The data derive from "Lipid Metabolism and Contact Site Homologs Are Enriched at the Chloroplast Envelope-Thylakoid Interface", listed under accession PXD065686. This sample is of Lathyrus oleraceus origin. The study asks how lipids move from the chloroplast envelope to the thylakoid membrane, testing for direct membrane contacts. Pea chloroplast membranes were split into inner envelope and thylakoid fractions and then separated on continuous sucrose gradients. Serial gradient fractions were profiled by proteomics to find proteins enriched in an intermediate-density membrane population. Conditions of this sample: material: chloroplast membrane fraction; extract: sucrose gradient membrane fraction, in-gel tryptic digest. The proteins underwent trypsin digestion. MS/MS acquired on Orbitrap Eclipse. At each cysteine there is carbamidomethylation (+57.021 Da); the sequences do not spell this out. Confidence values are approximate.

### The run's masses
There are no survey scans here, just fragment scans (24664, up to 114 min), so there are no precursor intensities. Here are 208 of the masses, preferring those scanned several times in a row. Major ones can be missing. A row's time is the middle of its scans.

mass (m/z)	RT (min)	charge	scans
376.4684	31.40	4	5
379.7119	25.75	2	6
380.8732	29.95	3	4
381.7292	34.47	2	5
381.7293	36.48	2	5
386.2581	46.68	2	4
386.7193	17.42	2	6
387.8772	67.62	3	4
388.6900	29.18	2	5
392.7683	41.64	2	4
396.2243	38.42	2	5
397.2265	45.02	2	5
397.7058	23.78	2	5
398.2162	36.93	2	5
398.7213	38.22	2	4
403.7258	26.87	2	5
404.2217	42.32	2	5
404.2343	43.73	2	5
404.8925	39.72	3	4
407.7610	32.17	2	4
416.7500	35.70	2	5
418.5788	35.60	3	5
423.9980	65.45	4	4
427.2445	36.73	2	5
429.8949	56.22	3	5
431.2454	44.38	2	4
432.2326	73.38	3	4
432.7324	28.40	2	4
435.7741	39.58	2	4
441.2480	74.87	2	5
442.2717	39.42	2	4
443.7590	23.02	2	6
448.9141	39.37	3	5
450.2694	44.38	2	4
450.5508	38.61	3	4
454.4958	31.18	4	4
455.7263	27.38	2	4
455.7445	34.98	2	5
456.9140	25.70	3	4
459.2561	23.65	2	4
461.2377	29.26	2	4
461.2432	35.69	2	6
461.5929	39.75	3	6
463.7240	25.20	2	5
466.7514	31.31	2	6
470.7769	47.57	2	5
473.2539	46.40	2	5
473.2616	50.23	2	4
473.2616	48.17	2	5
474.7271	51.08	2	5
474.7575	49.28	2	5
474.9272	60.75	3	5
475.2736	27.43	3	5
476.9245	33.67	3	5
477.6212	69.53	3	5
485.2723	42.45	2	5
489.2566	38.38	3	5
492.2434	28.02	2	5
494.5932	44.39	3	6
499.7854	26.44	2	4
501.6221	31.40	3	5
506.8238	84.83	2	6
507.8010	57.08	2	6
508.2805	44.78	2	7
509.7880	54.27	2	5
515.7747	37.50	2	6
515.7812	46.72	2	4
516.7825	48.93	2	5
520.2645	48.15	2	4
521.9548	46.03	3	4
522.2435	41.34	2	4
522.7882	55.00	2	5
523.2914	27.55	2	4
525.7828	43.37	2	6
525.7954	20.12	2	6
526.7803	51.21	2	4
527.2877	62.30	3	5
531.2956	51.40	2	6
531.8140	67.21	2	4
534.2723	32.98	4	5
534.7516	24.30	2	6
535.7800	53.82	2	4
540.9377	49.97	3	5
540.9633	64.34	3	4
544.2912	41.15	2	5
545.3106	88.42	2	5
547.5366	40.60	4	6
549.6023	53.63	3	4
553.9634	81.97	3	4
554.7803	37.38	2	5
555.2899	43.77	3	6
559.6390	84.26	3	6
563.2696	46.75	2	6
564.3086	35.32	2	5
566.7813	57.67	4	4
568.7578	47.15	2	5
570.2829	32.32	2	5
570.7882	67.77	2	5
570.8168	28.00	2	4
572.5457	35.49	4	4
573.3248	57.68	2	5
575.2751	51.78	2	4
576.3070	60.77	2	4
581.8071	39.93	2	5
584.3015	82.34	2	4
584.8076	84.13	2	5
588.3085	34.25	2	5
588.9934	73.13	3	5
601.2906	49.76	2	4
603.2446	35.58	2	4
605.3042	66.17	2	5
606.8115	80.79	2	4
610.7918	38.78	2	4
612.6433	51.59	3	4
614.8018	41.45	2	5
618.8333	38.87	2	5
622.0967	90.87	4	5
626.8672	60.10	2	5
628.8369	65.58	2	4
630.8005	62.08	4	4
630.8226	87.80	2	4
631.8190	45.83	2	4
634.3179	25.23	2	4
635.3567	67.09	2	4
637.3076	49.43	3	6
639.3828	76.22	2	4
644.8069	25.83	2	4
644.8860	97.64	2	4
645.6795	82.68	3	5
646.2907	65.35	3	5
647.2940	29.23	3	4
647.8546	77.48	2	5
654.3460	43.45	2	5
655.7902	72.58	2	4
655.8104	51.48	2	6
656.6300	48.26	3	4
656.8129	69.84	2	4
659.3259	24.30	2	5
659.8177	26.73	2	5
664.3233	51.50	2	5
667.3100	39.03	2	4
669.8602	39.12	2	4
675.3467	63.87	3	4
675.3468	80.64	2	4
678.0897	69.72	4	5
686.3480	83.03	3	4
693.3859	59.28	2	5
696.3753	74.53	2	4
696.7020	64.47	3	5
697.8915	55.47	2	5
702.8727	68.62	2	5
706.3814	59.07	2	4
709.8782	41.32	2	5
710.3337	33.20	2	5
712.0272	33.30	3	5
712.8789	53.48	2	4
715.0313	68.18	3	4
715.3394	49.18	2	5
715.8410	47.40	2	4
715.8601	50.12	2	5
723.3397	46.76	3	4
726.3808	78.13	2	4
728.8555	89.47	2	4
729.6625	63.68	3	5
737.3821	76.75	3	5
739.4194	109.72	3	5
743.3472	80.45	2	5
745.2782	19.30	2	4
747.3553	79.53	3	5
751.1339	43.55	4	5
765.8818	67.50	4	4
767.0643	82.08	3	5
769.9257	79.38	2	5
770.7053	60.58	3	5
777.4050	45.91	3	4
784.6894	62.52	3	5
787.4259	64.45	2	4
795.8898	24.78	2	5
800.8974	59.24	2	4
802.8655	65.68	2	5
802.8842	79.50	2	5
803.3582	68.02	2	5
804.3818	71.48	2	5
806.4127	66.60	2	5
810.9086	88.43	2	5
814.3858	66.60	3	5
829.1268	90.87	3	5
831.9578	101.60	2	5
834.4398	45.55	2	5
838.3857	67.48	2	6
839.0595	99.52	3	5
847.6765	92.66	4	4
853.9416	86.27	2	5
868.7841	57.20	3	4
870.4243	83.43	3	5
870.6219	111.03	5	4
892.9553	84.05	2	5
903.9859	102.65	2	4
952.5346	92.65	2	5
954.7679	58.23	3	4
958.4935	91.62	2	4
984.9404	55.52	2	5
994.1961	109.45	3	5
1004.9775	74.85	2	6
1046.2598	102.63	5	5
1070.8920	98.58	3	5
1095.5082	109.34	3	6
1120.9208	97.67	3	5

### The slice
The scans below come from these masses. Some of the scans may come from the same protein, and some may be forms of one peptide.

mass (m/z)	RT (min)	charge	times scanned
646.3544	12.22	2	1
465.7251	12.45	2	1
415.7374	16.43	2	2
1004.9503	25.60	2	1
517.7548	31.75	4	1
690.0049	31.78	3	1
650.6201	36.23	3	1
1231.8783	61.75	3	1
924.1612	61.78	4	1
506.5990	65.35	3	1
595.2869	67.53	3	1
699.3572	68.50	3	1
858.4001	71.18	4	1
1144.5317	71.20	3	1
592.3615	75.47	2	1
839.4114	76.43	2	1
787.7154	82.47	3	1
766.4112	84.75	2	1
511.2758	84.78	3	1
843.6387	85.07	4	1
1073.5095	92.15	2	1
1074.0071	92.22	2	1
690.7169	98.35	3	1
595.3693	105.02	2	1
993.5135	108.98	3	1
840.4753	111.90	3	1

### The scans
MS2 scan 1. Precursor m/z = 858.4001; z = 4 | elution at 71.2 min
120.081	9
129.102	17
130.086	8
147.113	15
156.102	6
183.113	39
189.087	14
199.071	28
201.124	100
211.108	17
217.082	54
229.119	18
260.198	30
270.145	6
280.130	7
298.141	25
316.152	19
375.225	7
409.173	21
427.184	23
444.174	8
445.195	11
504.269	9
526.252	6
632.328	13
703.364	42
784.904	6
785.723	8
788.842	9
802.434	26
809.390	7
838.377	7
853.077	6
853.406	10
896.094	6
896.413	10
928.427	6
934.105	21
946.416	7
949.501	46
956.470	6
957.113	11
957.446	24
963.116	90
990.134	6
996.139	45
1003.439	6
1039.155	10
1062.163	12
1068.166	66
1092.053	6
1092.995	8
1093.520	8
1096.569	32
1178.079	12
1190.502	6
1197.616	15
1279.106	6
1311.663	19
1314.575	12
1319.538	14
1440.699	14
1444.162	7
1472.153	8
Peak annotations:
201.124,a2
963.116,y25+++
1068.166,y28+++
217.082,internal-SE
949.501,y8
996.139,y26+++
703.364,y6
1096.569,y9
260.198,y2
199.071,internal-SE-H2O
802.434,y7
298.141,b3-H2O
427.184,b4-H2O
934.105,y24+++
316.152,b3
1311.663,y11
229.119,b2
129.102,y1-H2O
211.108,b2-H2O
1197.616,y10
147.113,y1
189.087,internal-SE-CO
1440.699,y12
632.328,y5
1178.079,y20++
445.195,b4
853.406,y22+++ 13C
1039.155,y27+++
504.269,y4
120.081,imm. F
785.723,y20+++
130.086,y1-NH3
444.174,internal-AQED
1444.162,y25++
375.225,y3
784.904,y13++
1279.106,y22++
896.094,y23+++
1092.053,y18++
526.252,b5-H2O
853.077,y22+++
Best candidate: EVSEVSNESDGDRDLTEKENTFFVAQEDIK
Match confidence: 99%
From: K(+) efflux antiporter 2 (KIW84_033671, A0A9D4XWH9)

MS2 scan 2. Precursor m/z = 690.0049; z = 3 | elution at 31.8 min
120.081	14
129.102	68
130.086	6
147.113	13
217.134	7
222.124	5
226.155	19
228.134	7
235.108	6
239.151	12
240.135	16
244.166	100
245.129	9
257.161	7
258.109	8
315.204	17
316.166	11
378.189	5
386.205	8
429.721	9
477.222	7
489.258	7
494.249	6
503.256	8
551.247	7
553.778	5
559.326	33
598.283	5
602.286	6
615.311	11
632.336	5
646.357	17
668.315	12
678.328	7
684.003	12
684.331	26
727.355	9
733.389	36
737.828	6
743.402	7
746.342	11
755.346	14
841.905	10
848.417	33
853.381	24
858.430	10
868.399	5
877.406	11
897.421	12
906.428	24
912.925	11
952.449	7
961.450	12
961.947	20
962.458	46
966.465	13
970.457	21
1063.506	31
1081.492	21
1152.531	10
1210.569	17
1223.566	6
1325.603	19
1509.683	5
Peak annotations:
244.166,y2
129.102,y1-H2O
962.458,y9
733.389,y7
848.417,y8
559.326,y5
1063.506,y10
684.331,precursor-NH3+++
906.428,y16++
970.457,y17++
961.947,y17-NH3++
226.155,y2-H2O
1325.603,y12
315.204,y3
646.357,y6
1210.569,y11
240.135,b2-NH3
120.081,b2-H2O++
755.346,b13++
147.113,y1
684.003,precursor-H2O+++
961.450,b17++
668.315,b11++
897.421,y16-H2O++
239.151,b2-H2O
746.342,b13-H2O++
615.311,b5
316.166,internal-PFA
912.925,b16++
877.406,b15++
841.905,y15++
858.430,b7
429.721,b7++
727.355,y13++
245.129,internal-PF
386.205,b3
258.109,internal-QE
503.256,b8++
257.161,b2
217.134,internal-PF-CO
743.402,b6
952.449,b17-H2O++
602.286,b10-NH3++
130.086,y1-NH3
494.249,b8-H2O++
553.778,b9++
598.283,b5-NH3
868.399,b15-H2O++
1509.683,b13
Best candidate: KQETQKDFTNDSSPFAPK
Match confidence: 99%
From: K(+) efflux antiporter 2 (KIW84_033671, A0A9D4XWH9)

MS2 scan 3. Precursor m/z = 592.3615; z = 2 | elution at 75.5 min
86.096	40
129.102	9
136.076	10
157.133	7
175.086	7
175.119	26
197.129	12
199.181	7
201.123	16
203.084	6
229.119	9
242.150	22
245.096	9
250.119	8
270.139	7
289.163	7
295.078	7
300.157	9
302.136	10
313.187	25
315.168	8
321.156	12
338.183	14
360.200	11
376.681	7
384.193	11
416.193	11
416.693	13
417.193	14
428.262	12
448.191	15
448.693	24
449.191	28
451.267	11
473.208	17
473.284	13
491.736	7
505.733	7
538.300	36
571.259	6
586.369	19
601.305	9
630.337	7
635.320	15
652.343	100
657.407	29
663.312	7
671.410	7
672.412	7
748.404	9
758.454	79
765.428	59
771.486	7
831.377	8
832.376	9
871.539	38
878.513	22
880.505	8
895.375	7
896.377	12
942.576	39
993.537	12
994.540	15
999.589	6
Peak annotations:
758.454,y8
86.096,imm. L/I
942.576,y10
871.539,y9
657.407,y7
175.119,y1
313.187,b4
242.150,b3
586.369,y6
473.284,y5
360.200,y4
289.163,y3
Best candidate: AAVAITAIIAGGR
Match confidence: 99%
From: K(+) efflux antiporter 2 (KIW84_033671, A0A9D4XWH9)

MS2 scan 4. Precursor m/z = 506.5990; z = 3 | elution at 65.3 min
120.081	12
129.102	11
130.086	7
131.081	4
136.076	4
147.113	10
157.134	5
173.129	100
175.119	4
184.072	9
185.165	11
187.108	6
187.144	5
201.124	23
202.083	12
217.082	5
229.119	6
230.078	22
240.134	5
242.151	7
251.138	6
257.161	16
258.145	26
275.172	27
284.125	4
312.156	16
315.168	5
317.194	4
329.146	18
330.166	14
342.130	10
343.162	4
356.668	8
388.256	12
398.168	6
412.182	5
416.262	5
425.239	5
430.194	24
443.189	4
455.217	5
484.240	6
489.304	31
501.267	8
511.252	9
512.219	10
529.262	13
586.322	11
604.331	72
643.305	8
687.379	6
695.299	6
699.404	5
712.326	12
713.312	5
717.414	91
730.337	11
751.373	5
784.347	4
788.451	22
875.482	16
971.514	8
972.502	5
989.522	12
Peak annotations:
173.129,a2
717.414,y6
604.331,y5
489.304,y4
275.172,y2
258.145,y2-NH3
430.194,b4
201.124,b2
230.078,internal-ND
788.451,y7
329.146,internal-NDV
875.482,y8
257.161,y2-H2O
312.156,internal-LDT-H2O
330.166,internal-LDT
529.262,b5
388.256,y3
989.522,y9
202.083,internal-NS
712.326,b7-H2O
730.337,b7
586.322,y5-H2O
129.102,y1-H2O
147.113,y1
511.252,b5-H2O
184.072,internal-NS-H2O
501.267,a5
643.305,b6
971.514,y9-H2O
130.086,y1-NH3
242.151,internal-IQ
229.119,internal-LD
412.182,b4-H2O
699.404,y6-H2O
713.312,b7-NH3
315.168,b3
972.502,y9-NH3
217.082,internal-DT
784.347,b8-NH3
443.189,internal-NDVN
343.162,internal-LND
Best candidate: SLNDVNSALDTIQK
Match confidence: 99%
From: K(+) efflux antiporter 2 (KIW84_033671, A0A9D4XWH9)

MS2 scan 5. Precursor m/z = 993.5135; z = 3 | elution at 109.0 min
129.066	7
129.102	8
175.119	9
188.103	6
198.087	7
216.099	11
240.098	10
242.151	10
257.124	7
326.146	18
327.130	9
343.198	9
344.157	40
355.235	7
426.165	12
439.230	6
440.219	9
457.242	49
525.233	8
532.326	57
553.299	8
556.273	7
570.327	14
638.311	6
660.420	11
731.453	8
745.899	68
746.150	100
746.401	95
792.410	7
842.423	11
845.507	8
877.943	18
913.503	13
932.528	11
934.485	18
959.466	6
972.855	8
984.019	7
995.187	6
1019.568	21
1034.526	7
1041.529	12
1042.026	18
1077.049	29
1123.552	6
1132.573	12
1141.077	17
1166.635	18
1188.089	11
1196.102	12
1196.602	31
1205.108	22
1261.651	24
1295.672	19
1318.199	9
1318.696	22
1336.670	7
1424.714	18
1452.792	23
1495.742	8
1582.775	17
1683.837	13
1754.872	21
Peak annotations:
532.326,y4
457.242,b4
344.157,b3
1196.602,y22-NH3++
1077.049,y20++
1261.651,y23++
1318.696,y24++ 13C
1205.108,y22++
1019.568,y9
1754.872,y16
877.943,y16++
1166.635,y10
326.146,b3-H2O
934.485,y17++
1042.026,y19++ 13C
1424.714,y12
1582.775,y14
1141.077,y21++
570.327,b5
1196.102,y22-H2O++
1132.573,y21-NH3++
1041.529,y19++
842.423,y15++
660.420,y5
216.099,b2
932.528,y8
242.151,internal-QL
327.130,b3-NH3
440.219,b4-NH3
343.198,internal-TQL
1318.199,y24++
175.119,y1
553.299,b5-NH3
731.453,y6
1495.742,y13
845.507,y7
984.019,y18++
198.087,b2-H2O
355.235,internal-QLL
257.124,internal-QQ
188.103,a2
439.230,b4-H2O
Best candidate: NTQLLQQADVIATSAEEFSSNAKPLFR
Match confidence: 99%
From: K(+) efflux antiporter 2 (KIW84_033671, A0A9D4XWH9)

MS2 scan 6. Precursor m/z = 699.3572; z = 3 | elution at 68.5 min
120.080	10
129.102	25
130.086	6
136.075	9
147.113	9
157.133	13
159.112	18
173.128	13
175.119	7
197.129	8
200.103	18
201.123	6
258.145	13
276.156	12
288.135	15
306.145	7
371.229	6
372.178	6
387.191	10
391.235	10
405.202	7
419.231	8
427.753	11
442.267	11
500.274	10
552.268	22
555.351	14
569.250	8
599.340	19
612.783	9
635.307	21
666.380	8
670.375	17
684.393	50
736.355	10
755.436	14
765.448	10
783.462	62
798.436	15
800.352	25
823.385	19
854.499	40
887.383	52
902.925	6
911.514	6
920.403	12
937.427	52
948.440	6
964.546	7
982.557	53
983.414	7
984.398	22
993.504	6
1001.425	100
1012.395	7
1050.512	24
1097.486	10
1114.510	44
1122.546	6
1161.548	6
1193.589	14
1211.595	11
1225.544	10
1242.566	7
Peak annotations:
1001.425,y8
783.462,b7
982.557,b9
937.427,y8-CH4SO
887.383,y7
684.393,b6
1114.510,y9
854.499,b8
800.352,y6
129.102,y1-H2O
1050.512,y9-CH4SO
984.398,y8-NH3
552.268,y4
635.307,y5-CH4SO
823.385,y7-CH4SO
200.103,internal-AQ
555.351,b5
258.145,y2-H2O
157.133,a2
276.156,y2
442.267,b4
427.753,b8++
736.355,y6-CH4SO
120.080,imm. F
500.274,internal-KELE
1097.486,y9-NH3
1225.544,y10-NH3
387.191,y3-H2O
765.448,b7-H2O
147.113,y1
612.783,y10-H2O++
666.380,b6-H2O
1242.566,y10
405.202,y3
964.546,b9-H2O
983.414,y8-H2O
130.086,y1-NH3
372.178,internal-ELE
371.229,internal-LKE
Best candidate: ALKELEVAQINSTM(ox)FEEK
Match confidence: 99%
From: K(+) efflux antiporter 2 (KIW84_033671, A0A9D4XWH9)

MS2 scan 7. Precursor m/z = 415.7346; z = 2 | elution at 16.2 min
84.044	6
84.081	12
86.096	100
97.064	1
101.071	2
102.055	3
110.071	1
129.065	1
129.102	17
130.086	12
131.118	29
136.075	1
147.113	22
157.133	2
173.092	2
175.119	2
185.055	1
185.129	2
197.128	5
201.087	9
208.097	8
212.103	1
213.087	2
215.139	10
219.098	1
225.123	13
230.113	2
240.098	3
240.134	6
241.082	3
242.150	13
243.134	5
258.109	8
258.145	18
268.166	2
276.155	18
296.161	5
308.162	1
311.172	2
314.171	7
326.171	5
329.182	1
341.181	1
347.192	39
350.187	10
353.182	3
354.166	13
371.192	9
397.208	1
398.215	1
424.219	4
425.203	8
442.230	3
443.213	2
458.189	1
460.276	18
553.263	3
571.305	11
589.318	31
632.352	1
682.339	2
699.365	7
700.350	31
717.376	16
Peak annotations:
86.096,imm. L/I
347.192,y3
589.318,y5
700.350,y6-NH3
147.113,y1
460.276,y4
258.145,y2-H2O
276.155,y2
129.102,y1-H2O
717.376,y6
354.166,b3-NH3
242.150,b2
225.123,b2-NH3
130.086,y1-NH3
84.081,imm. K-NH3
571.305,y5-H2O
350.187,y6-H2O++
215.139,internal-EI-CO
201.087,internal-AE
371.192,b3
258.109,internal-QE
699.365,y6-H2O
314.171,internal-EIA
84.044,imm. E-H2O
243.134,internal-EI
296.161,internal-EIA-H2O
353.182,b3-H2O
240.098,internal-QE-H2O
102.055,imm. E
442.230,internal-QEIA
173.092,internal-AE-CO
185.129,internal-IA
443.213,internal-EIAE
101.071,imm. Q
157.133,internal-IA-CO
230.113,internal-QE-CO
329.182,y3-H2O
Best candidate: LQEIAEK
Match confidence: 85%
Other contenders: LQEAIEK (confidence 10%)
More than one peptide fits the precursor and some of the fragments.
From: K(+) efflux antiporter 2 (KIW84_033671, A0A9D4XWH9)

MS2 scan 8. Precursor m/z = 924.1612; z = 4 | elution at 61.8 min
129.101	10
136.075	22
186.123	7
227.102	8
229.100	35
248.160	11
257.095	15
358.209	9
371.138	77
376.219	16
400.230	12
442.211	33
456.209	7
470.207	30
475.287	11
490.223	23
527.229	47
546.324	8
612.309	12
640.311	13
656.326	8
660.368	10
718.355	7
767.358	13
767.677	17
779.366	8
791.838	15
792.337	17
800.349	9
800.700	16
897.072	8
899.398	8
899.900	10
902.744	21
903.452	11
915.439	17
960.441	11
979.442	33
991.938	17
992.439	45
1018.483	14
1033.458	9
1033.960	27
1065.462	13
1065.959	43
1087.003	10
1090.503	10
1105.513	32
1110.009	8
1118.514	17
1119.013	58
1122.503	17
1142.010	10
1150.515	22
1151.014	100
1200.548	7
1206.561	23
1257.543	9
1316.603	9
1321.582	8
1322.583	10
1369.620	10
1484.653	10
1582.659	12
Peak annotations:
1105.513,y10
1206.561,y11
136.075,imm. Y
376.219,y3
1018.483,y9
903.452,y8
475.287,y4
248.160,y2
129.101,y1-H2O
660.368,y6
1369.620,y12
1484.653,y13
1316.603,b12
358.209,y3-H2O
546.324,y5
656.326,b6
Best candidate: LSPETQSEQTSQISDDTAQYDYTSDNENAVQTK
Match confidence: 90%
From: K(+) efflux antiporter 2 (KIW84_033671, A0A9D4XWH9)

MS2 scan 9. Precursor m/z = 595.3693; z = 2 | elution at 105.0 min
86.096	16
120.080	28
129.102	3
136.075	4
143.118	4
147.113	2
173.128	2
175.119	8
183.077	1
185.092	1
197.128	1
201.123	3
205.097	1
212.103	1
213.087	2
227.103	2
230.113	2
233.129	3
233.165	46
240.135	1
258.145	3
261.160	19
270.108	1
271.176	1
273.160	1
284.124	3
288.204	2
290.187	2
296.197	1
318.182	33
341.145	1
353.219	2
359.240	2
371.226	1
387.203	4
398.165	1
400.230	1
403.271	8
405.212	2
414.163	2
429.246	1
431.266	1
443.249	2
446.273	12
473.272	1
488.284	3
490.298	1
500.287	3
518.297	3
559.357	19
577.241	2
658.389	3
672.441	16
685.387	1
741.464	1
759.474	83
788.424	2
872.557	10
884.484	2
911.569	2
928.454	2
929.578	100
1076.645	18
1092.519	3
Peak annotations:
929.578,y9
759.474,y7
233.165,a2
318.182,b3
120.080,imm. F
559.357,y5
261.160,b2
1076.645,y10
672.441,y6
86.096,imm. L/I
446.273,y4
872.557,y8
403.271,a4
175.119,y1
500.287,b5-H2O
258.145,internal-GIS
201.123,internal-IS
518.297,b5
359.240,y3
911.569,y9-H2O
405.212,internal-FGIS
290.187,a3
173.128,internal-IS-CO
288.204,y2
205.097,internal-FG
371.226,internal-GISL
741.464,y7-H2O
271.176,y2-NH3
429.246,y4-NH3
240.135,internal-GIS-H2O
431.266,b4
Best candidate: IFGISLISALR
Match confidence: 99%
From: K(+) efflux antiporter 2 (KIW84_033671, A0A9D4XWH9)

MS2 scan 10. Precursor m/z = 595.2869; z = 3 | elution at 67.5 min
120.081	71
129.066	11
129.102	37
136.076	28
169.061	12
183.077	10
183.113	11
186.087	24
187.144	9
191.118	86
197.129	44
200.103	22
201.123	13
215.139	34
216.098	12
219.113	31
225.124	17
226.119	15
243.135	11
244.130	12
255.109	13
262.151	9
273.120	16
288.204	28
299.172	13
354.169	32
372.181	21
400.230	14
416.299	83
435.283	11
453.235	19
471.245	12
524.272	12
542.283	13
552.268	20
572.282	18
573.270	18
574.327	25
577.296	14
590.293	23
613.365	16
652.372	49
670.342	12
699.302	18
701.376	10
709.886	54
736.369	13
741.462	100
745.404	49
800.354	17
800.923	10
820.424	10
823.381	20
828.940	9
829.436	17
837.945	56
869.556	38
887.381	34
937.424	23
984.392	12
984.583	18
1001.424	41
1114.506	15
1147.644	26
Relative to scan 6, this peptide measures about 312.21 Da lighter. Recurring here: that scan's y4, y6, y7, y8 and y9. Moved by the same mass: scan 6's b5 to 243.135 (b2 here), b6 to 372.181 (b3 here), b7 to 471.245 (b4 here), b8 to 542.283 (b5 here), b9 to 670.342 (b6 here).
Peak annotations:
120.081,imm. F
1001.424,y8
129.102,y1-H2O
887.381,y7
215.139,a2
354.169,b3-H2O
937.424,y8-CH4SO
372.181,b3
823.381,y7-CH4SO
552.268,y4
453.235,b4-H2O
699.302,y5
800.354,y6
225.124,b2-H2O
1114.506,y9
299.172,internal-VAQ
542.283,b5
984.392,y8-NH3
524.272,b5-H2O
471.245,b4
670.342,b6
243.135,b2
Best candidate: ELEVAQINSTM(ox)FEEK
Match confidence: 99%
From: K(+) efflux antiporter 2 (KIW84_033671, A0A9D4XWH9)

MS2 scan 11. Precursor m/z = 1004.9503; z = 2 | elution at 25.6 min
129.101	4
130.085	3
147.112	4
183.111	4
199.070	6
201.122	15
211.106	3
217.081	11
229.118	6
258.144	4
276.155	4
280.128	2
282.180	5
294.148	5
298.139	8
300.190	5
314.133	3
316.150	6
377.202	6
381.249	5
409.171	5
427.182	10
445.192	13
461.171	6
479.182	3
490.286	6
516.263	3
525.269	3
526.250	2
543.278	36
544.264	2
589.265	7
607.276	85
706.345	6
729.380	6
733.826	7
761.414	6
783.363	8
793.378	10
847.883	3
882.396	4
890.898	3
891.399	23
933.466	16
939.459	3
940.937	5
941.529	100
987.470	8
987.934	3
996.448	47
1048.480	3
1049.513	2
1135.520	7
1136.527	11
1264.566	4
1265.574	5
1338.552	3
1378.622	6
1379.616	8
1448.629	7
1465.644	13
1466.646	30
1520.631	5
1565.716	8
Relative to scan 1, the neutral mass is about 1421.69 Da lighter. Shared peaks include scan 1's b2, b3, b4 and y1.
Peak annotations:
996.448,precursor-NH3++
933.466,y8
201.122,a2
445.192,b4
1465.644,y13
427.182,b4-H2O
1379.616,y12 13C
298.139,b3-H2O
1448.629,y13-NH3
1135.520,y10
377.202,y3
229.118,b2
316.150,b3
490.286,y4
1378.622,y12
761.414,y6
1265.574,y11 13C
258.144,y2-H2O
129.101,y1-H2O
276.155,y2
147.112,y1
1264.566,y11
130.085,y1-NH3
516.263,a5
890.898,y16++
211.106,b2-H2O
1048.480,y9
526.250,b5-H2O
544.264,b5
Best candidate: EVSEVSNESDGDRDLTEK
Match confidence: 99%
From: K(+) efflux antiporter 2 (KIW84_033671, A0A9D4XWH9)

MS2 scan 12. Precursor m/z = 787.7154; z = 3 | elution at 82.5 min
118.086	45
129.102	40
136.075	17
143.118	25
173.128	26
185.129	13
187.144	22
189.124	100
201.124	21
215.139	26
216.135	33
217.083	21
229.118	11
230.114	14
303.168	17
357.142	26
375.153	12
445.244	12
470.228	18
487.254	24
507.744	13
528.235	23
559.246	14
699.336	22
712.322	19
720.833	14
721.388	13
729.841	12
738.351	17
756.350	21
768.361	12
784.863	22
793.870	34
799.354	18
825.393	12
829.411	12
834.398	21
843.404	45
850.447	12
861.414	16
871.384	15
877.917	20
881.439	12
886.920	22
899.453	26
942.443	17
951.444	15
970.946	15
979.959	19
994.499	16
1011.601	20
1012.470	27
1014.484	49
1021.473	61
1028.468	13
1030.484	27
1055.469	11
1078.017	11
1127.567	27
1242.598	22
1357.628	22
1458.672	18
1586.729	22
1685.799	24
Peak annotations:
189.124,y2
1021.473,b20-H2O++
1014.484,b10
118.086,y1
843.404,b16++
793.870,b15++
216.135,b2
1127.567,b11
1030.484,b20++
215.139,internal-TL
899.453,b9
173.128,internal-SL-CO
487.254,b5
1685.799,b16
528.235,internal-PDSLD
187.144,internal-TL-CO
784.863,b15-H2O++
1357.628,b13
699.336,b7
1242.598,b12
886.920,b17++
1586.729,b15
834.398,b16-H2O++
217.083,internal-DT
201.124,internal-SL
877.917,b17-H2O++
979.959,b19++
1458.672,b14
470.228,b5-NH3
942.443,b18-H2O++
303.168,b3
970.946,b19-H2O++
951.444,b18++
720.833,b14-H2O++
230.114,internal-TQ
507.744,b10++
185.129,internal-LA
768.361,b8-H2O
729.841,b14++
881.439,b9-H2O
375.153,internal-SEGT
1078.017,b21-H2O++
229.118,internal-LD
Best candidate: SKSPSPDSLDLDDTQVSEGTLAV
Match confidence: 99%
From: K(+) efflux antiporter 2 (KIW84_033671, A0A9D4XWH9)

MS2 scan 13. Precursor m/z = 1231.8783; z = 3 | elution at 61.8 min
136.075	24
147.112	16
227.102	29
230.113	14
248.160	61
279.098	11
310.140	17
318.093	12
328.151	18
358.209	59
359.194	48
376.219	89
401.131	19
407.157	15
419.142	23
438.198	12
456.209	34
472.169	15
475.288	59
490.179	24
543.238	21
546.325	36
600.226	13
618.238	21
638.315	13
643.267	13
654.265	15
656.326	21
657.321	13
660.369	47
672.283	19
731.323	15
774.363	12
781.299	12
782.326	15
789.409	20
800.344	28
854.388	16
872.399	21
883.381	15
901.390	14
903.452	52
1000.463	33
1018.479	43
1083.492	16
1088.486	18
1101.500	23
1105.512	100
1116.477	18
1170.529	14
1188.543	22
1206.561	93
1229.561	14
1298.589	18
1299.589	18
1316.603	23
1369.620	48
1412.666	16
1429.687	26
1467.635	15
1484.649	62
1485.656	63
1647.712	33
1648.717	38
Same neutral mass as scan 8, in a different charge state and at about the same time. Recurring here: that scan's y5, y6, y8, y9, y10, y11, y12 and y13.
Peak annotations:
1105.512,y10
1206.561,y11
376.219,y3
1485.656,y13 13C
1484.649,y13
248.160,y2
475.288,y4
358.209,y3-H2O
903.452,y8
1369.620,y12
359.194,y3-NH3
660.369,y6
1018.479,y9
1648.717,y14 13C
546.325,y5
456.209,internal-PETQ
1647.712,y14
1000.463,b9
227.102,internal-PE
1429.687,b13
136.075,imm. Y
1316.603,b12
1101.500,b10
419.142,internal-SDDT
1188.543,b11
872.399,b8
543.238,internal-PETQS
656.326,b6
789.409,y7
672.283,internal-PETQSE
328.151,internal-PET
1299.589,b12-H2O 13C
1298.589,b12-H2O
1088.486,y10-NH3
310.140,internal-PET-H2O
147.112,y1
1083.492,b10-H2O
854.388,b8-H2O
1412.666,b13-NH3
407.157,internal-QYD
1467.635,y13-NH3
1170.529,b11-H2O
230.113,internal-TQ
638.315,b6-H2O
318.093,internal-SDD
279.098,internal-YD
Best candidate: LSPETQSEQTSQISDDTAQYDYTSDNENAVQTK
Match confidence: 99%
From: K(+) efflux antiporter 2 (KIW84_033671, A0A9D4XWH9)

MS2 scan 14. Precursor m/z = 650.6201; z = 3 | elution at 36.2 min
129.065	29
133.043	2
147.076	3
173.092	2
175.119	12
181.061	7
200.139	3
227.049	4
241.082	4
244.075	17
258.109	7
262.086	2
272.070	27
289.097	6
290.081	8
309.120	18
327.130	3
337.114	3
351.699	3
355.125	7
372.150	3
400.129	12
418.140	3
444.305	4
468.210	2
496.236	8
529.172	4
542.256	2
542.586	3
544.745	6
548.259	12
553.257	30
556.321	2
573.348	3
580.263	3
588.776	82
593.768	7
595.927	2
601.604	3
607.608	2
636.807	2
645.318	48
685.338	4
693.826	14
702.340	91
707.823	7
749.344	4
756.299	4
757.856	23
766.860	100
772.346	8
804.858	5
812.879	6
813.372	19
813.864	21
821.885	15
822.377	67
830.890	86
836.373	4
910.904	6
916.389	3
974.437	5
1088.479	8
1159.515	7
Peak annotations:
766.860,y12++
702.340,y11++
830.890,y13++
588.776,y9++
822.377,y13-NH3++
645.318,y10++
553.257,y8++
272.070,b2-H2O
757.856,y12-H2O++
821.885,y13-H2O++
693.826,y11-NH3++
175.119,y1
400.129,b3-H2O
1088.479,y8-NH3
290.081,b2
496.236,y7++
258.109,internal-QE
1159.515,y9-NH3
910.904,y14++
289.097,internal-CQ
544.745,y8-NH3++
974.437,y7-NH3
756.299,b6-H2O
529.172,b4-H2O
444.305,y3
573.348,y4
580.263,y9-NH3++
372.150,internal-QEN
351.699,y5++
418.140,b3
607.608,y14+++
556.321,y4-NH3
636.807,y10-NH3++
262.086,a2
133.043,imm. C(cam)
Best candidate: ECQENLANCEEELRR
Match confidence: 99%
From: K(+) efflux antiporter 2 (KIW84_033671, A0A9D4XWH9)

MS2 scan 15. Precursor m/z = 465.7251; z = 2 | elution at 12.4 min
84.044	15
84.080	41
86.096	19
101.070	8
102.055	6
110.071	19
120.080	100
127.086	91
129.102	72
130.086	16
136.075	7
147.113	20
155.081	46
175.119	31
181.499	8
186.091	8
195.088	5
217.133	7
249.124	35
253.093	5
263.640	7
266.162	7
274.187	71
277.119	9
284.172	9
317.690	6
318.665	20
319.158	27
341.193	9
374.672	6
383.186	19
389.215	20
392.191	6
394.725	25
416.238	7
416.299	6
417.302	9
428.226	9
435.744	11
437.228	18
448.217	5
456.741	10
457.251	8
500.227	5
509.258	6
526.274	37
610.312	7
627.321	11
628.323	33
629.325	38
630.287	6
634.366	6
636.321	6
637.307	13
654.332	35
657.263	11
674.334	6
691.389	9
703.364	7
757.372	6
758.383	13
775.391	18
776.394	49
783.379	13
Peak annotations:
120.080,imm. F
274.187,y2
526.274,y4
654.332,y5
249.124,a2
175.119,y1
319.158,y5-NH3++
318.665,y5-H2O++
389.215,y3
383.186,y6-H2O++
110.071,imm. H
84.044,imm. E-H2O
783.379,y6
637.307,y5-NH3
657.263,b5
277.119,b2
101.070,imm. Q
263.640,y4++
102.055,imm. E
636.321,y5-H2O
392.191,y6++
Best candidate: FEQHDVR
Match confidence: 99%
From: K(+) efflux antiporter 2 (KIW84_033671, A0A9D4XWH9)

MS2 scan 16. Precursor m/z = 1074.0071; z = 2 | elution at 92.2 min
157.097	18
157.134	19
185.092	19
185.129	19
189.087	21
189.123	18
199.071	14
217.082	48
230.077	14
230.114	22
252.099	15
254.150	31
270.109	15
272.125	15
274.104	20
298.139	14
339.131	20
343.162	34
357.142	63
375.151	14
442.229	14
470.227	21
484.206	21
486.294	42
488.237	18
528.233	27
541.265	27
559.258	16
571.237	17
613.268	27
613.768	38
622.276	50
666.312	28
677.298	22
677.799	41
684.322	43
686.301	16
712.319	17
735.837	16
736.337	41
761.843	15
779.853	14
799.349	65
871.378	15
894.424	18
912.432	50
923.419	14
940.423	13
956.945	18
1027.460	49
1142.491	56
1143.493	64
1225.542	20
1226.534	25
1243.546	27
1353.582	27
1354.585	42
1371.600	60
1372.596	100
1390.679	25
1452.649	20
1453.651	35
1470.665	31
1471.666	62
Peak annotations:
1372.596,b13 13C
799.349,b8
1143.493,b11 13C
1471.666,b14 13C
1371.600,b13
1142.491,b11
912.432,b9
1027.460,b10
684.322,b7
1354.585,b13-H2O 13C
1453.651,b14-H2O 13C
1470.665,b14
666.312,b7-H2O
1243.546,b12
528.233,internal-PDSLD
1353.582,b13-H2O
484.206,b5
1452.649,b14-H2O
274.104,internal-SEG
185.092,b2
189.123,y2
157.097,a2
894.424,b9-H2O
571.237,b6
272.125,b3
375.151,internal-SEGT
Best candidate: SPSPDSLDLDDTQVSEGTLAV isolated at M+1
Match confidence: 98%
From: K(+) efflux antiporter 2 (KIW84_033671, A0A9D4XWH9)

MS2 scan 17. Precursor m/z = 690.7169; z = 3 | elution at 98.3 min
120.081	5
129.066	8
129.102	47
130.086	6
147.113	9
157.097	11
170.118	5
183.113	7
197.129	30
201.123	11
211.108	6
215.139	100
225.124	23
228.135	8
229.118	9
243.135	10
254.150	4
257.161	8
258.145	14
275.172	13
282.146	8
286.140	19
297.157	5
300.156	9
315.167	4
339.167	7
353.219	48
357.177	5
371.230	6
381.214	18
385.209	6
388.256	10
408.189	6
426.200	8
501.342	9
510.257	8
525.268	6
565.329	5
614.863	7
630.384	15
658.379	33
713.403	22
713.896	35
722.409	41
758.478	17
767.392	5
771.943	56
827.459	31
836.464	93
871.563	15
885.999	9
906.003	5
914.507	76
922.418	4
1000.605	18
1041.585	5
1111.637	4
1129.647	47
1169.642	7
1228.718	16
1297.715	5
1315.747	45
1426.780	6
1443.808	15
Peak annotations:
215.139,a2
836.464,y14++
914.507,y16++
771.943,y13++
1129.647,y9
129.102,y1-H2O
1315.747,y11
722.409,y12++
713.896,y12-NH3++
658.379,y11++
827.459,y14-H2O++
225.124,b2-H2O
713.403,y12-H2O++
286.140,internal-GVE
1000.605,y8
381.214,b4-H2O
758.478,y6
1228.718,y10
871.563,y7
630.384,y5
1443.808,y12
258.145,y2-NH3
275.172,y2
201.123,internal-VE-CO
157.097,internal-GV
243.135,b2
388.256,y3
501.342,y4
300.156,b3
229.118,internal-VE
147.113,y1
885.999,y15++
510.257,b5-H2O
257.161,y2-H2O
282.146,b3-H2O
228.135,internal-VQ
339.167,internal-EVQ-H2O
614.863,y10++
385.209,internal-GVEV
371.230,y3-NH3
1426.780,y12-NH3
211.108,internal-VE-H2O
130.086,y1-NH3
565.329,y9++
357.177,internal-EVQ
297.157,internal-VQS-H2O
906.003,y16-NH3++
315.167,internal-VQS
1111.637,y9-H2O
Best candidate: EIGVEVQSVEELKELLQK
Match confidence: 99%
From: K(+) efflux antiporter 2 (KIW84_033671, A0A9D4XWH9)

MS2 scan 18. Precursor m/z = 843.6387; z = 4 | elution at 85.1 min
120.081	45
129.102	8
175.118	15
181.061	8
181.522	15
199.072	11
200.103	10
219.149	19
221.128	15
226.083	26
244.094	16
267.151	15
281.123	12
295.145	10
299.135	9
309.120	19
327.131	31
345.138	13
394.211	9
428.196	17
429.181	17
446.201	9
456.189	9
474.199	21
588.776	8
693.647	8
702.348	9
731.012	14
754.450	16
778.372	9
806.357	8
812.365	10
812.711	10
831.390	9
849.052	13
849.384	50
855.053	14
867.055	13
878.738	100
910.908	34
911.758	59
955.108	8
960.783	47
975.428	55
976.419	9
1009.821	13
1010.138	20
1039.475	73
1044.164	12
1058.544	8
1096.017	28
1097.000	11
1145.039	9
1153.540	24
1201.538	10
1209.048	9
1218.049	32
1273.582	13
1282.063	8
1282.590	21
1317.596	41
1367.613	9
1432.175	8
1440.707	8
Against scan 14, the neutral mass is about 1421.69 Da heavier. Shared peaks include scan 14's y1, y9++, y11++ and y14++.
Peak annotations:
878.738,y21+++
1039.475,y16++
911.758,y22+++
975.428,y15++
960.783,y23+++
120.081,imm. F
1317.596,y21++
910.908,y14++
1218.049,y19++
327.131,b3-H2O
1096.017,y17++
226.083,b2-H2O
1153.540,y18++
474.199,b4-H2O
244.094,b2
175.118,y1
267.151,internal-FF-CO
731.012,y17+++
855.053,y20+++
1273.582,y20-NH3++
345.138,b3
295.145,internal-FF
200.103,internal-AQ
812.365,y19+++
394.211,internal-FFV
1209.048,y19-H2O++
702.348,y11++
976.419,b16-NH3++
1282.063,y20++
588.776,y9++
1432.175,y23-NH3++
Best candidate: ENTFFVAQEDIKECQENLANCEEELRR
Match confidence: 99%
From: K(+) efflux antiporter 2 (KIW84_033671, A0A9D4XWH9)

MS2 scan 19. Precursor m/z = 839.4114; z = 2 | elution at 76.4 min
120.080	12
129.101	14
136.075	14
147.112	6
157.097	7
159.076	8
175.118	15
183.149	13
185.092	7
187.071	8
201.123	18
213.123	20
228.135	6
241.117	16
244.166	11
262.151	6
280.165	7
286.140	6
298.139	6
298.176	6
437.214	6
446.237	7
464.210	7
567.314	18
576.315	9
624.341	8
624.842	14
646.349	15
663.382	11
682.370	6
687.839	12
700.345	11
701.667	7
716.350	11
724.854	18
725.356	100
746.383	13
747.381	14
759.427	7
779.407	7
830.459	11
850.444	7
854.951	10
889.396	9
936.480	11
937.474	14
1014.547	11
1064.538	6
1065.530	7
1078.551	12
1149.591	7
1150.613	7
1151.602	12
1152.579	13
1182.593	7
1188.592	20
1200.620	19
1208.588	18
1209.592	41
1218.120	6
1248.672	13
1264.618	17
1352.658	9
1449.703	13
Peak annotations:
1200.620,y12-CH4SO
1264.618,y12
175.118,y1
646.349,y6
746.383,y14++
687.839,y13-H2O++
1078.551,y10
830.459,y8
187.071,b2
159.076,a2
446.237,y4
759.427,y7
1149.591,y11
286.140,b3
Best candidate: DAVQN(deam)ATM(ox)ALSLAEAR
Match confidence: 98%
From: K(+) efflux antiporter 2 (KIW84_033671, A0A9D4XWH9)

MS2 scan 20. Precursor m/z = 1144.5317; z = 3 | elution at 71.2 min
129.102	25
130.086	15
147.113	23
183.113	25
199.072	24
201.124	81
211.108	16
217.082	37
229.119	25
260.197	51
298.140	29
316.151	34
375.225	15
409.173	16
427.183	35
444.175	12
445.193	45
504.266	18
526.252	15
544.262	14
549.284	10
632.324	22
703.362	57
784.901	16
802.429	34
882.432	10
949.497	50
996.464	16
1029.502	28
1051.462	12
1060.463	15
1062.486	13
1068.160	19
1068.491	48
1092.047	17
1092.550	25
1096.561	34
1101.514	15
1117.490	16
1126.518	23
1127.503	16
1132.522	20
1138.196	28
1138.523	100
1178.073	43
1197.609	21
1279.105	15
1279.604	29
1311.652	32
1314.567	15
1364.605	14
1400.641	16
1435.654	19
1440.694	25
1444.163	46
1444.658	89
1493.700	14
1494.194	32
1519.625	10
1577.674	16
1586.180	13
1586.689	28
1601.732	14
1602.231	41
Peak annotations:
1138.523,precursor-NH3+++
1444.658,y25++ 13C
201.124,a2
703.362,y6
260.197,y2
949.497,y8
1068.491,y28+++ 13C
1444.163,y25++
445.193,b4
1178.073,y20++
1602.231,y28++ 13C
217.082,internal-SE
427.183,b4-H2O
1096.561,y9
802.429,y7
316.151,b3
1311.652,y11
1494.194,y26++ 13C
298.140,b3-H2O
1279.604,y22++ 13C
1586.689,b28++ 13C
1138.196,precursor-H2O+++
1440.694,y12
129.102,y1-H2O
229.119,b2
1092.550,y18++ 13C
199.072,internal-SE-H2O
147.113,y1
632.324,y5
1197.609,y10
1435.654,y25-NH3++
1068.160,y28+++
504.266,y4
1092.047,y18++
1400.641,y24++
1117.490,b20++
784.901,y13++
1577.674,b28-NH3++
211.108,b2-H2O
1060.463,b19++
1279.105,y22++
375.225,y3
130.086,y1-NH3
526.252,b5-H2O
1493.700,y26++
1601.732,y28++
1364.605,b24++
544.262,b5
1586.180,b28++
444.175,internal-AQED
1051.462,b19-H2O++
1519.625,b14
Best candidate: EVSEVSNESDGDRDLTEKENTFFVAQEDIK isolated at M+1
Match confidence: 99%
From: K(+) efflux antiporter 2 (KIW84_033671, A0A9D4XWH9)

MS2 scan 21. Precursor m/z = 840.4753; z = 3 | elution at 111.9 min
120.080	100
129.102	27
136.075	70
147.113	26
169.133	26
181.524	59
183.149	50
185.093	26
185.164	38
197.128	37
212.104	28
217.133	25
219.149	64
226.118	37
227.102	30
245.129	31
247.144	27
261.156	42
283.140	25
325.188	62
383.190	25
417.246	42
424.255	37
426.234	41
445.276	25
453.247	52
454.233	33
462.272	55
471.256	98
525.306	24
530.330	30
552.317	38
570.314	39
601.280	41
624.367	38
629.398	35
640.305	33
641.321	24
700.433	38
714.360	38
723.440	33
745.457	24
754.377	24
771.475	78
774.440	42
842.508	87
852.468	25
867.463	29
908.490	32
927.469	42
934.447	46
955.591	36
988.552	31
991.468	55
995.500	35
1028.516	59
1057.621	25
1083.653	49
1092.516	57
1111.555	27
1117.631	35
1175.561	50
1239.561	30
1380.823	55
Peak annotations:
471.256,b6
842.508,y9
771.475,y8
1380.823,y14
453.247,b6-H2O
1083.653,y11
417.246,y4
426.234,internal-PSLQ
700.433,y7
552.317,b7-H2O
955.591,y10
629.398,y6
530.330,y5
129.102,y1-H2O
147.113,y1
283.140,b4-H2O
Best candidate: AGATAVVPETLEPSLQLAAAVLAQAK
Match confidence: 90%
From: K(+) efflux antiporter 2 (KIW84_033671, A0A9D4XWH9)

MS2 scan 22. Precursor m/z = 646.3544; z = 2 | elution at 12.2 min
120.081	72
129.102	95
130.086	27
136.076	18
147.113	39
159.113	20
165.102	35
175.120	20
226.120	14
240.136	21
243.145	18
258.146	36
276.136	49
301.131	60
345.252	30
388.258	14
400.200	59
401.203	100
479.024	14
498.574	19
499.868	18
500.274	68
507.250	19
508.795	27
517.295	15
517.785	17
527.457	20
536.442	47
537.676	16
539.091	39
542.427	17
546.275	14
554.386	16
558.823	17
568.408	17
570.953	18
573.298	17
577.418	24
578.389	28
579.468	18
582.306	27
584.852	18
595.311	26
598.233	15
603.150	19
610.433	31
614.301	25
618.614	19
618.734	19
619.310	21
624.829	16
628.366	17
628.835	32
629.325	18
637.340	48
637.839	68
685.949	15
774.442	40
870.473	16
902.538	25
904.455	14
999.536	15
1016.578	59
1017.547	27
Peak annotations:
129.102,y1-H2O
120.081,imm. F
637.839,precursor-NH3++
500.274,y4-NH3
1016.578,y8
276.136,b2
637.340,precursor-H2O++
774.442,y6
147.113,y1
258.146,y2-NH3
1017.547,b8
130.086,y1-NH3
508.795,y8++
902.538,y7
629.325,y5-NH3
628.366,b5-H2O
573.298,b9++
517.295,y4
999.536,b8-H2O
388.258,y3
904.455,b7
Best candidate: FQNKKEELQK
Match confidence: 99%
From: K(+) efflux antiporter 2 (KIW84_033671, A0A9D4XWH9)

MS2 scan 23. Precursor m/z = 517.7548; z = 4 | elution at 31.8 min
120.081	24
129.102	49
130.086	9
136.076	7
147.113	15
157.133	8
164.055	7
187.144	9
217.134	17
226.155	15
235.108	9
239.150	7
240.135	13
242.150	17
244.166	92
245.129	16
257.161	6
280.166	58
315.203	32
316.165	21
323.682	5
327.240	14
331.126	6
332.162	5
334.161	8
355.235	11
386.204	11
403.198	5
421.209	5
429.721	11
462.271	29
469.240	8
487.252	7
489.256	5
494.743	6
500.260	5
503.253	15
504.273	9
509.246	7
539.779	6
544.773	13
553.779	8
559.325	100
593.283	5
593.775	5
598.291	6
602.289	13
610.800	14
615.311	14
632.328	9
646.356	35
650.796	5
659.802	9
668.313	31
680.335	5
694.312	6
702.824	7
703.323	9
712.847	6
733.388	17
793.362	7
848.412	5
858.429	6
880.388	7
The same neutral mass as scan 2, in a different charge state and at about the same time. Recurring here: that scan's b11++, y1, y2, y3, y5, y6, y7 and y8.
Peak annotations:
559.325,y5
244.166,y2
280.166,y5++
129.102,y1-H2O
646.356,y6
315.203,y3
668.313,b11++
462.271,y4
120.081,b2-H2O++
316.165,internal-PFA
733.388,y7
217.134,internal-PF-CO
245.129,internal-PF
226.155,y2-H2O
503.253,b8++
147.113,y1
610.800,b10++
615.311,b5
240.135,b2-NH3
602.289,b10-NH3++
544.773,b9-H2O++
429.721,b7++
386.204,b3
659.802,b11-NH3++
703.323,b12-NH3++
130.086,y1-NH3
469.240,b4-H2O
553.779,b9++
702.824,b12-H2O++
487.252,b4
239.150,b2-H2O
331.126,internal-TND
257.161,b2
858.429,b7
494.743,b8-NH3++
403.198,internal-SPFA
323.682,y6++
848.412,y8
421.209,b7-NH3++
332.162,internal-SPF
Best candidate: KQETQKDFTNDSSPFAPK
Match confidence: 99%
From: K(+) efflux antiporter 2 (KIW84_033671, A0A9D4XWH9)

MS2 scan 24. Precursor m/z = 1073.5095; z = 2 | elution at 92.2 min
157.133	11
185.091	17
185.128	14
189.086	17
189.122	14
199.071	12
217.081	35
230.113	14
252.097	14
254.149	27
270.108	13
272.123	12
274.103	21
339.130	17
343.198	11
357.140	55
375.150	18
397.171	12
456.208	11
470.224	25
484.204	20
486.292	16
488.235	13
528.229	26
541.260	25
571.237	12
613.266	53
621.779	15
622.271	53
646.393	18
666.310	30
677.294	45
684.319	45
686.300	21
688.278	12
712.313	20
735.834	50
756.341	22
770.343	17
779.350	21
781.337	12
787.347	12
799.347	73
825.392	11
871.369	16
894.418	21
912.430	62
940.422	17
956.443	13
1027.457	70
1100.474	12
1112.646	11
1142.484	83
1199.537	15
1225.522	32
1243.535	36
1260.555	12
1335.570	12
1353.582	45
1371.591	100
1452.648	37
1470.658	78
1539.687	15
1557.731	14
Compared with scan 12, the neutral mass is about 215.12 Da lighter. The peaks in common include that scan's y2. Moved by the same mass: scan 12's b7 to 484.204 (b5 here), b9 to 684.319 (b7 here), b10 to 799.347 (b8 here), b11 to 912.430 (b9 here), b12 to 1027.457 (b10 here).
Peak annotations:
1371.591,b13
1142.484,b11
1470.658,b14
799.347,b8
1027.457,b10
912.430,b9
1353.582,b13-H2O
684.319,b7
1452.648,b14-H2O
1243.535,b12
217.081,internal-DT
1225.522,b12-H2O
666.310,b7-H2O
528.229,internal-PDSLD
894.418,b9-H2O
274.103,internal-SEG
484.204,b5
375.150,internal-SEGT
185.091,b2
189.086,internal-DT-CO
1539.687,b15-H2O
189.122,y2
230.113,internal-TQ
185.128,internal-LA
199.071,internal-DT-H2O
571.237,b6
781.337,b8-H2O
397.171,internal-PSPD
272.123,b3
157.133,internal-LA-CO
343.198,internal-GTLA
456.208,a5
Best candidate: SPSPDSLDLDDTQVSEGTLAV
Match confidence: 95%
From: K(+) efflux antiporter 2 (KIW84_033671, A0A9D4XWH9)

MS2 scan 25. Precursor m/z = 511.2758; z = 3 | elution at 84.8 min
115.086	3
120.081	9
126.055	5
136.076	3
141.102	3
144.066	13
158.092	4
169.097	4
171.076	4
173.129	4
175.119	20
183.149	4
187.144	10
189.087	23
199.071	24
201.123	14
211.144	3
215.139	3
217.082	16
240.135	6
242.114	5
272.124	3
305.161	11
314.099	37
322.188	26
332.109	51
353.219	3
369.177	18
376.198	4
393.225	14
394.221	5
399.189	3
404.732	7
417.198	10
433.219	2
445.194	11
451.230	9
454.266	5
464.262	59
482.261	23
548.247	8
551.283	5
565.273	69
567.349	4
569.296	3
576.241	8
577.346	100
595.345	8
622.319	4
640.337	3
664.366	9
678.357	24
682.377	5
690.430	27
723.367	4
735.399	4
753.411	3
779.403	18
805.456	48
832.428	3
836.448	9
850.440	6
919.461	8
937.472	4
Peak annotations:
565.273,y4
322.188,y2
678.357,y5
482.261,b5
175.119,y1
779.403,y6
369.177,internal-PAAE
201.123,internal-IS
305.161,y2-NH3
187.144,internal-TI-CO
120.081,imm. F
451.230,y3
664.366,b7-H2O
836.448,b9-H2O
595.345,b6
548.247,y4-NH3
919.461,y8-H2O
240.135,internal-PAA
850.440,y7
682.377,b7
454.266,a5
169.097,internal-PA
158.092,y1-NH3
173.129,internal-IS-CO
735.399,b8-H2O
567.349,a6
183.149,a2
937.472,y8
753.411,b8
141.102,internal-PA-CO
353.219,b4
272.124,internal-AAE
832.428,y7-H2O
211.144,b2
215.139,internal-TI
569.296,internal-PAAEIS
433.219,y3-H2O
Best candidate: LPAAEISATINEFR
Match confidence: 99%
From: K(+) efflux antiporter 2 (KIW84_033671, A0A9D4XWH9)
Probably mixed in: DTDILAAFR (2+, m/z 511.27): b2 217.082, b3 332.109, y3 393.225, b4 445.194, y4 464.262, y5 577.346, y6 690.430, y7 805.456

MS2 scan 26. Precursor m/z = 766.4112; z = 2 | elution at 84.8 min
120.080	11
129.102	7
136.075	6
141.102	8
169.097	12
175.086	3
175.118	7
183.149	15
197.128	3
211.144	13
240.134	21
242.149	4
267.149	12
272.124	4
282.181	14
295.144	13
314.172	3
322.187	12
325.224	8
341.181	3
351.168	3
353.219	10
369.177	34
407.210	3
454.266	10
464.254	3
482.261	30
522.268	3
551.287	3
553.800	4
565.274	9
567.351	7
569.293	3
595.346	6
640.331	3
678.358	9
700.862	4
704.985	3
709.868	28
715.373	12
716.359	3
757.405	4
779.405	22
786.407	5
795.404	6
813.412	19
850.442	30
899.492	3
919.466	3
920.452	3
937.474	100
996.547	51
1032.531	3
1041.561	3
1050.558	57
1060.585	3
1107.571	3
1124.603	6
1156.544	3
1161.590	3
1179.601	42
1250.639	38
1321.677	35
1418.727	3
Same neutral mass as scan 25, at another charge and at about the same time. Recurring here: that scan's b6, y1, y2, y4, y5, y6, y7 and y8.
Peak annotations:
937.474,y8
1050.558,y9
1179.601,y10
1250.639,y11
1321.677,y12
369.177,internal-PAAE
850.442,y7
482.261,b5
709.868,y13++
779.405,y6
240.134,internal-PAA
183.149,a2
282.181,b3
211.144,b2
169.097,internal-PA
322.187,y2
120.080,imm. F
353.219,b4
454.266,a5
565.274,y4
678.358,y5
325.224,a4
141.102,internal-PA-CO
567.351,a6
175.118,y1
595.346,b6
757.405,precursor-H2O++
700.862,y13-H2O++
272.124,internal-AAE
1418.727,y13
1161.590,y10-H2O
314.172,internal-AEI
569.293,internal-PAAEIS
920.452,y8-NH3
919.466,y8-H2O
464.254,b5-H2O
Best candidate: LPAAEISATINEFR
Match confidence: 99%
From: K(+) efflux antiporter 2 (KIW84_033671, A0A9D4XWH9)

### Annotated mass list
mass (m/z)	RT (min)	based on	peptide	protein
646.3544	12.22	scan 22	FQNKKEELQK	K(+) efflux antiporter 2 (A0A9D4XWH9)
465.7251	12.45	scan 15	FEQHDVR	K(+) efflux antiporter 2 (A0A9D4XWH9)
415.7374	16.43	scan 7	LQEIAEK	K(+) efflux antiporter 2 (A0A9D4XWH9)
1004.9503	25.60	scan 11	EVSEVSNESDGDRDLTEK	K(+) efflux antiporter 2 (A0A9D4XWH9)
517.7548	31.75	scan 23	KQETQKDFTNDSSPFAPK	K(+) efflux antiporter 2 (A0A9D4XWH9)
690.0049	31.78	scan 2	KQETQKDFTNDSSPFAPK	K(+) efflux antiporter 2 (A0A9D4XWH9)
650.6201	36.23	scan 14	ECQENLANCEEELRR	K(+) efflux antiporter 2 (A0A9D4XWH9)
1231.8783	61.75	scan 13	LSPETQSEQTSQISDDTAQYDYTSDNENAVQTK	K(+) efflux antiporter 2 (A0A9D4XWH9)
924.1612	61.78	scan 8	LSPETQSEQTSQISDDTAQYDYTSDNENAVQTK	K(+) efflux antiporter 2 (A0A9D4XWH9)
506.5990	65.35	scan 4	SLNDVNSALDTIQK	K(+) efflux antiporter 2 (A0A9D4XWH9)
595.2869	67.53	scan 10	ELEVAQINSTM(ox)FEEK	K(+) efflux antiporter 2 (A0A9D4XWH9)
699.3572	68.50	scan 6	ALKELEVAQINSTM(ox)FEEK	K(+) efflux antiporter 2 (A0A9D4XWH9)
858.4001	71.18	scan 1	EVSEVSNESDGDRDLTEKENTFFVAQEDIK	K(+) efflux antiporter 2 (A0A9D4XWH9)
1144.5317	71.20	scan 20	EVSEVSNESDGDRDLTEKENTFFVAQEDIK isolated at M+1	K(+) efflux antiporter 2 (A0A9D4XWH9)
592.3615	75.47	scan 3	AAVAITAIIAGGR	K(+) efflux antiporter 2 (A0A9D4XWH9)
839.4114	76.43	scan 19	DAVQN(deam)ATM(ox)ALSLAEAR	K(+) efflux antiporter 2 (A0A9D4XWH9)
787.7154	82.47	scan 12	SKSPSPDSLDLDDTQVSEGTLAV	K(+) efflux antiporter 2 (A0A9D4XWH9)
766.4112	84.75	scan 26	LPAAEISATINEFR	K(+) efflux antiporter 2 (A0A9D4XWH9)
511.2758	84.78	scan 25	LPAAEISATINEFR	K(+) efflux antiporter 2 (A0A9D4XWH9)
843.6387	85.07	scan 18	ENTFFVAQEDIKECQENLANCEEELRR	K(+) efflux antiporter 2 (A0A9D4XWH9)
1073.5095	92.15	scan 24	SPSPDSLDLDDTQVSEGTLAV	K(+) efflux antiporter 2 (A0A9D4XWH9)
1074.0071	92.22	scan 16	SPSPDSLDLDDTQVSEGTLAV isolated at M+1	K(+) efflux antiporter 2 (A0A9D4XWH9)
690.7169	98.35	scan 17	EIGVEVQSVEELKELLQK	K(+) efflux antiporter 2 (A0A9D4XWH9)
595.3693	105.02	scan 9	IFGISLISALR	K(+) efflux antiporter 2 (A0A9D4XWH9)
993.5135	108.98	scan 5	NTQLLQQADVIATSAEEFSSNAKPLFR	K(+) efflux antiporter 2 (A0A9D4XWH9)
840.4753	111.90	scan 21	AGATAVVPETLEPSLQLAAAVLAQAK	K(+) efflux antiporter 2 (A0A9D4XWH9)

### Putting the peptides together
- Scans 1, 2, 3, 4, 5, 6, 7, 8, 9, 10, 11, 12, 13, 14, 15, 16, 17, 18, 19, 20, 21, 22, 23, 24, 25 and 26: 21 peptides of K(+) efflux antiporter 2 (KIW84_033671, A0A9D4XWH9). These scans cover residues 155-190, 208-221, 231-246, 259-313, 318-324, 424-474, 539-565, 783-795, 912-922, 980-986, 1109-1148 and 1177-1199 of its 1199 residues.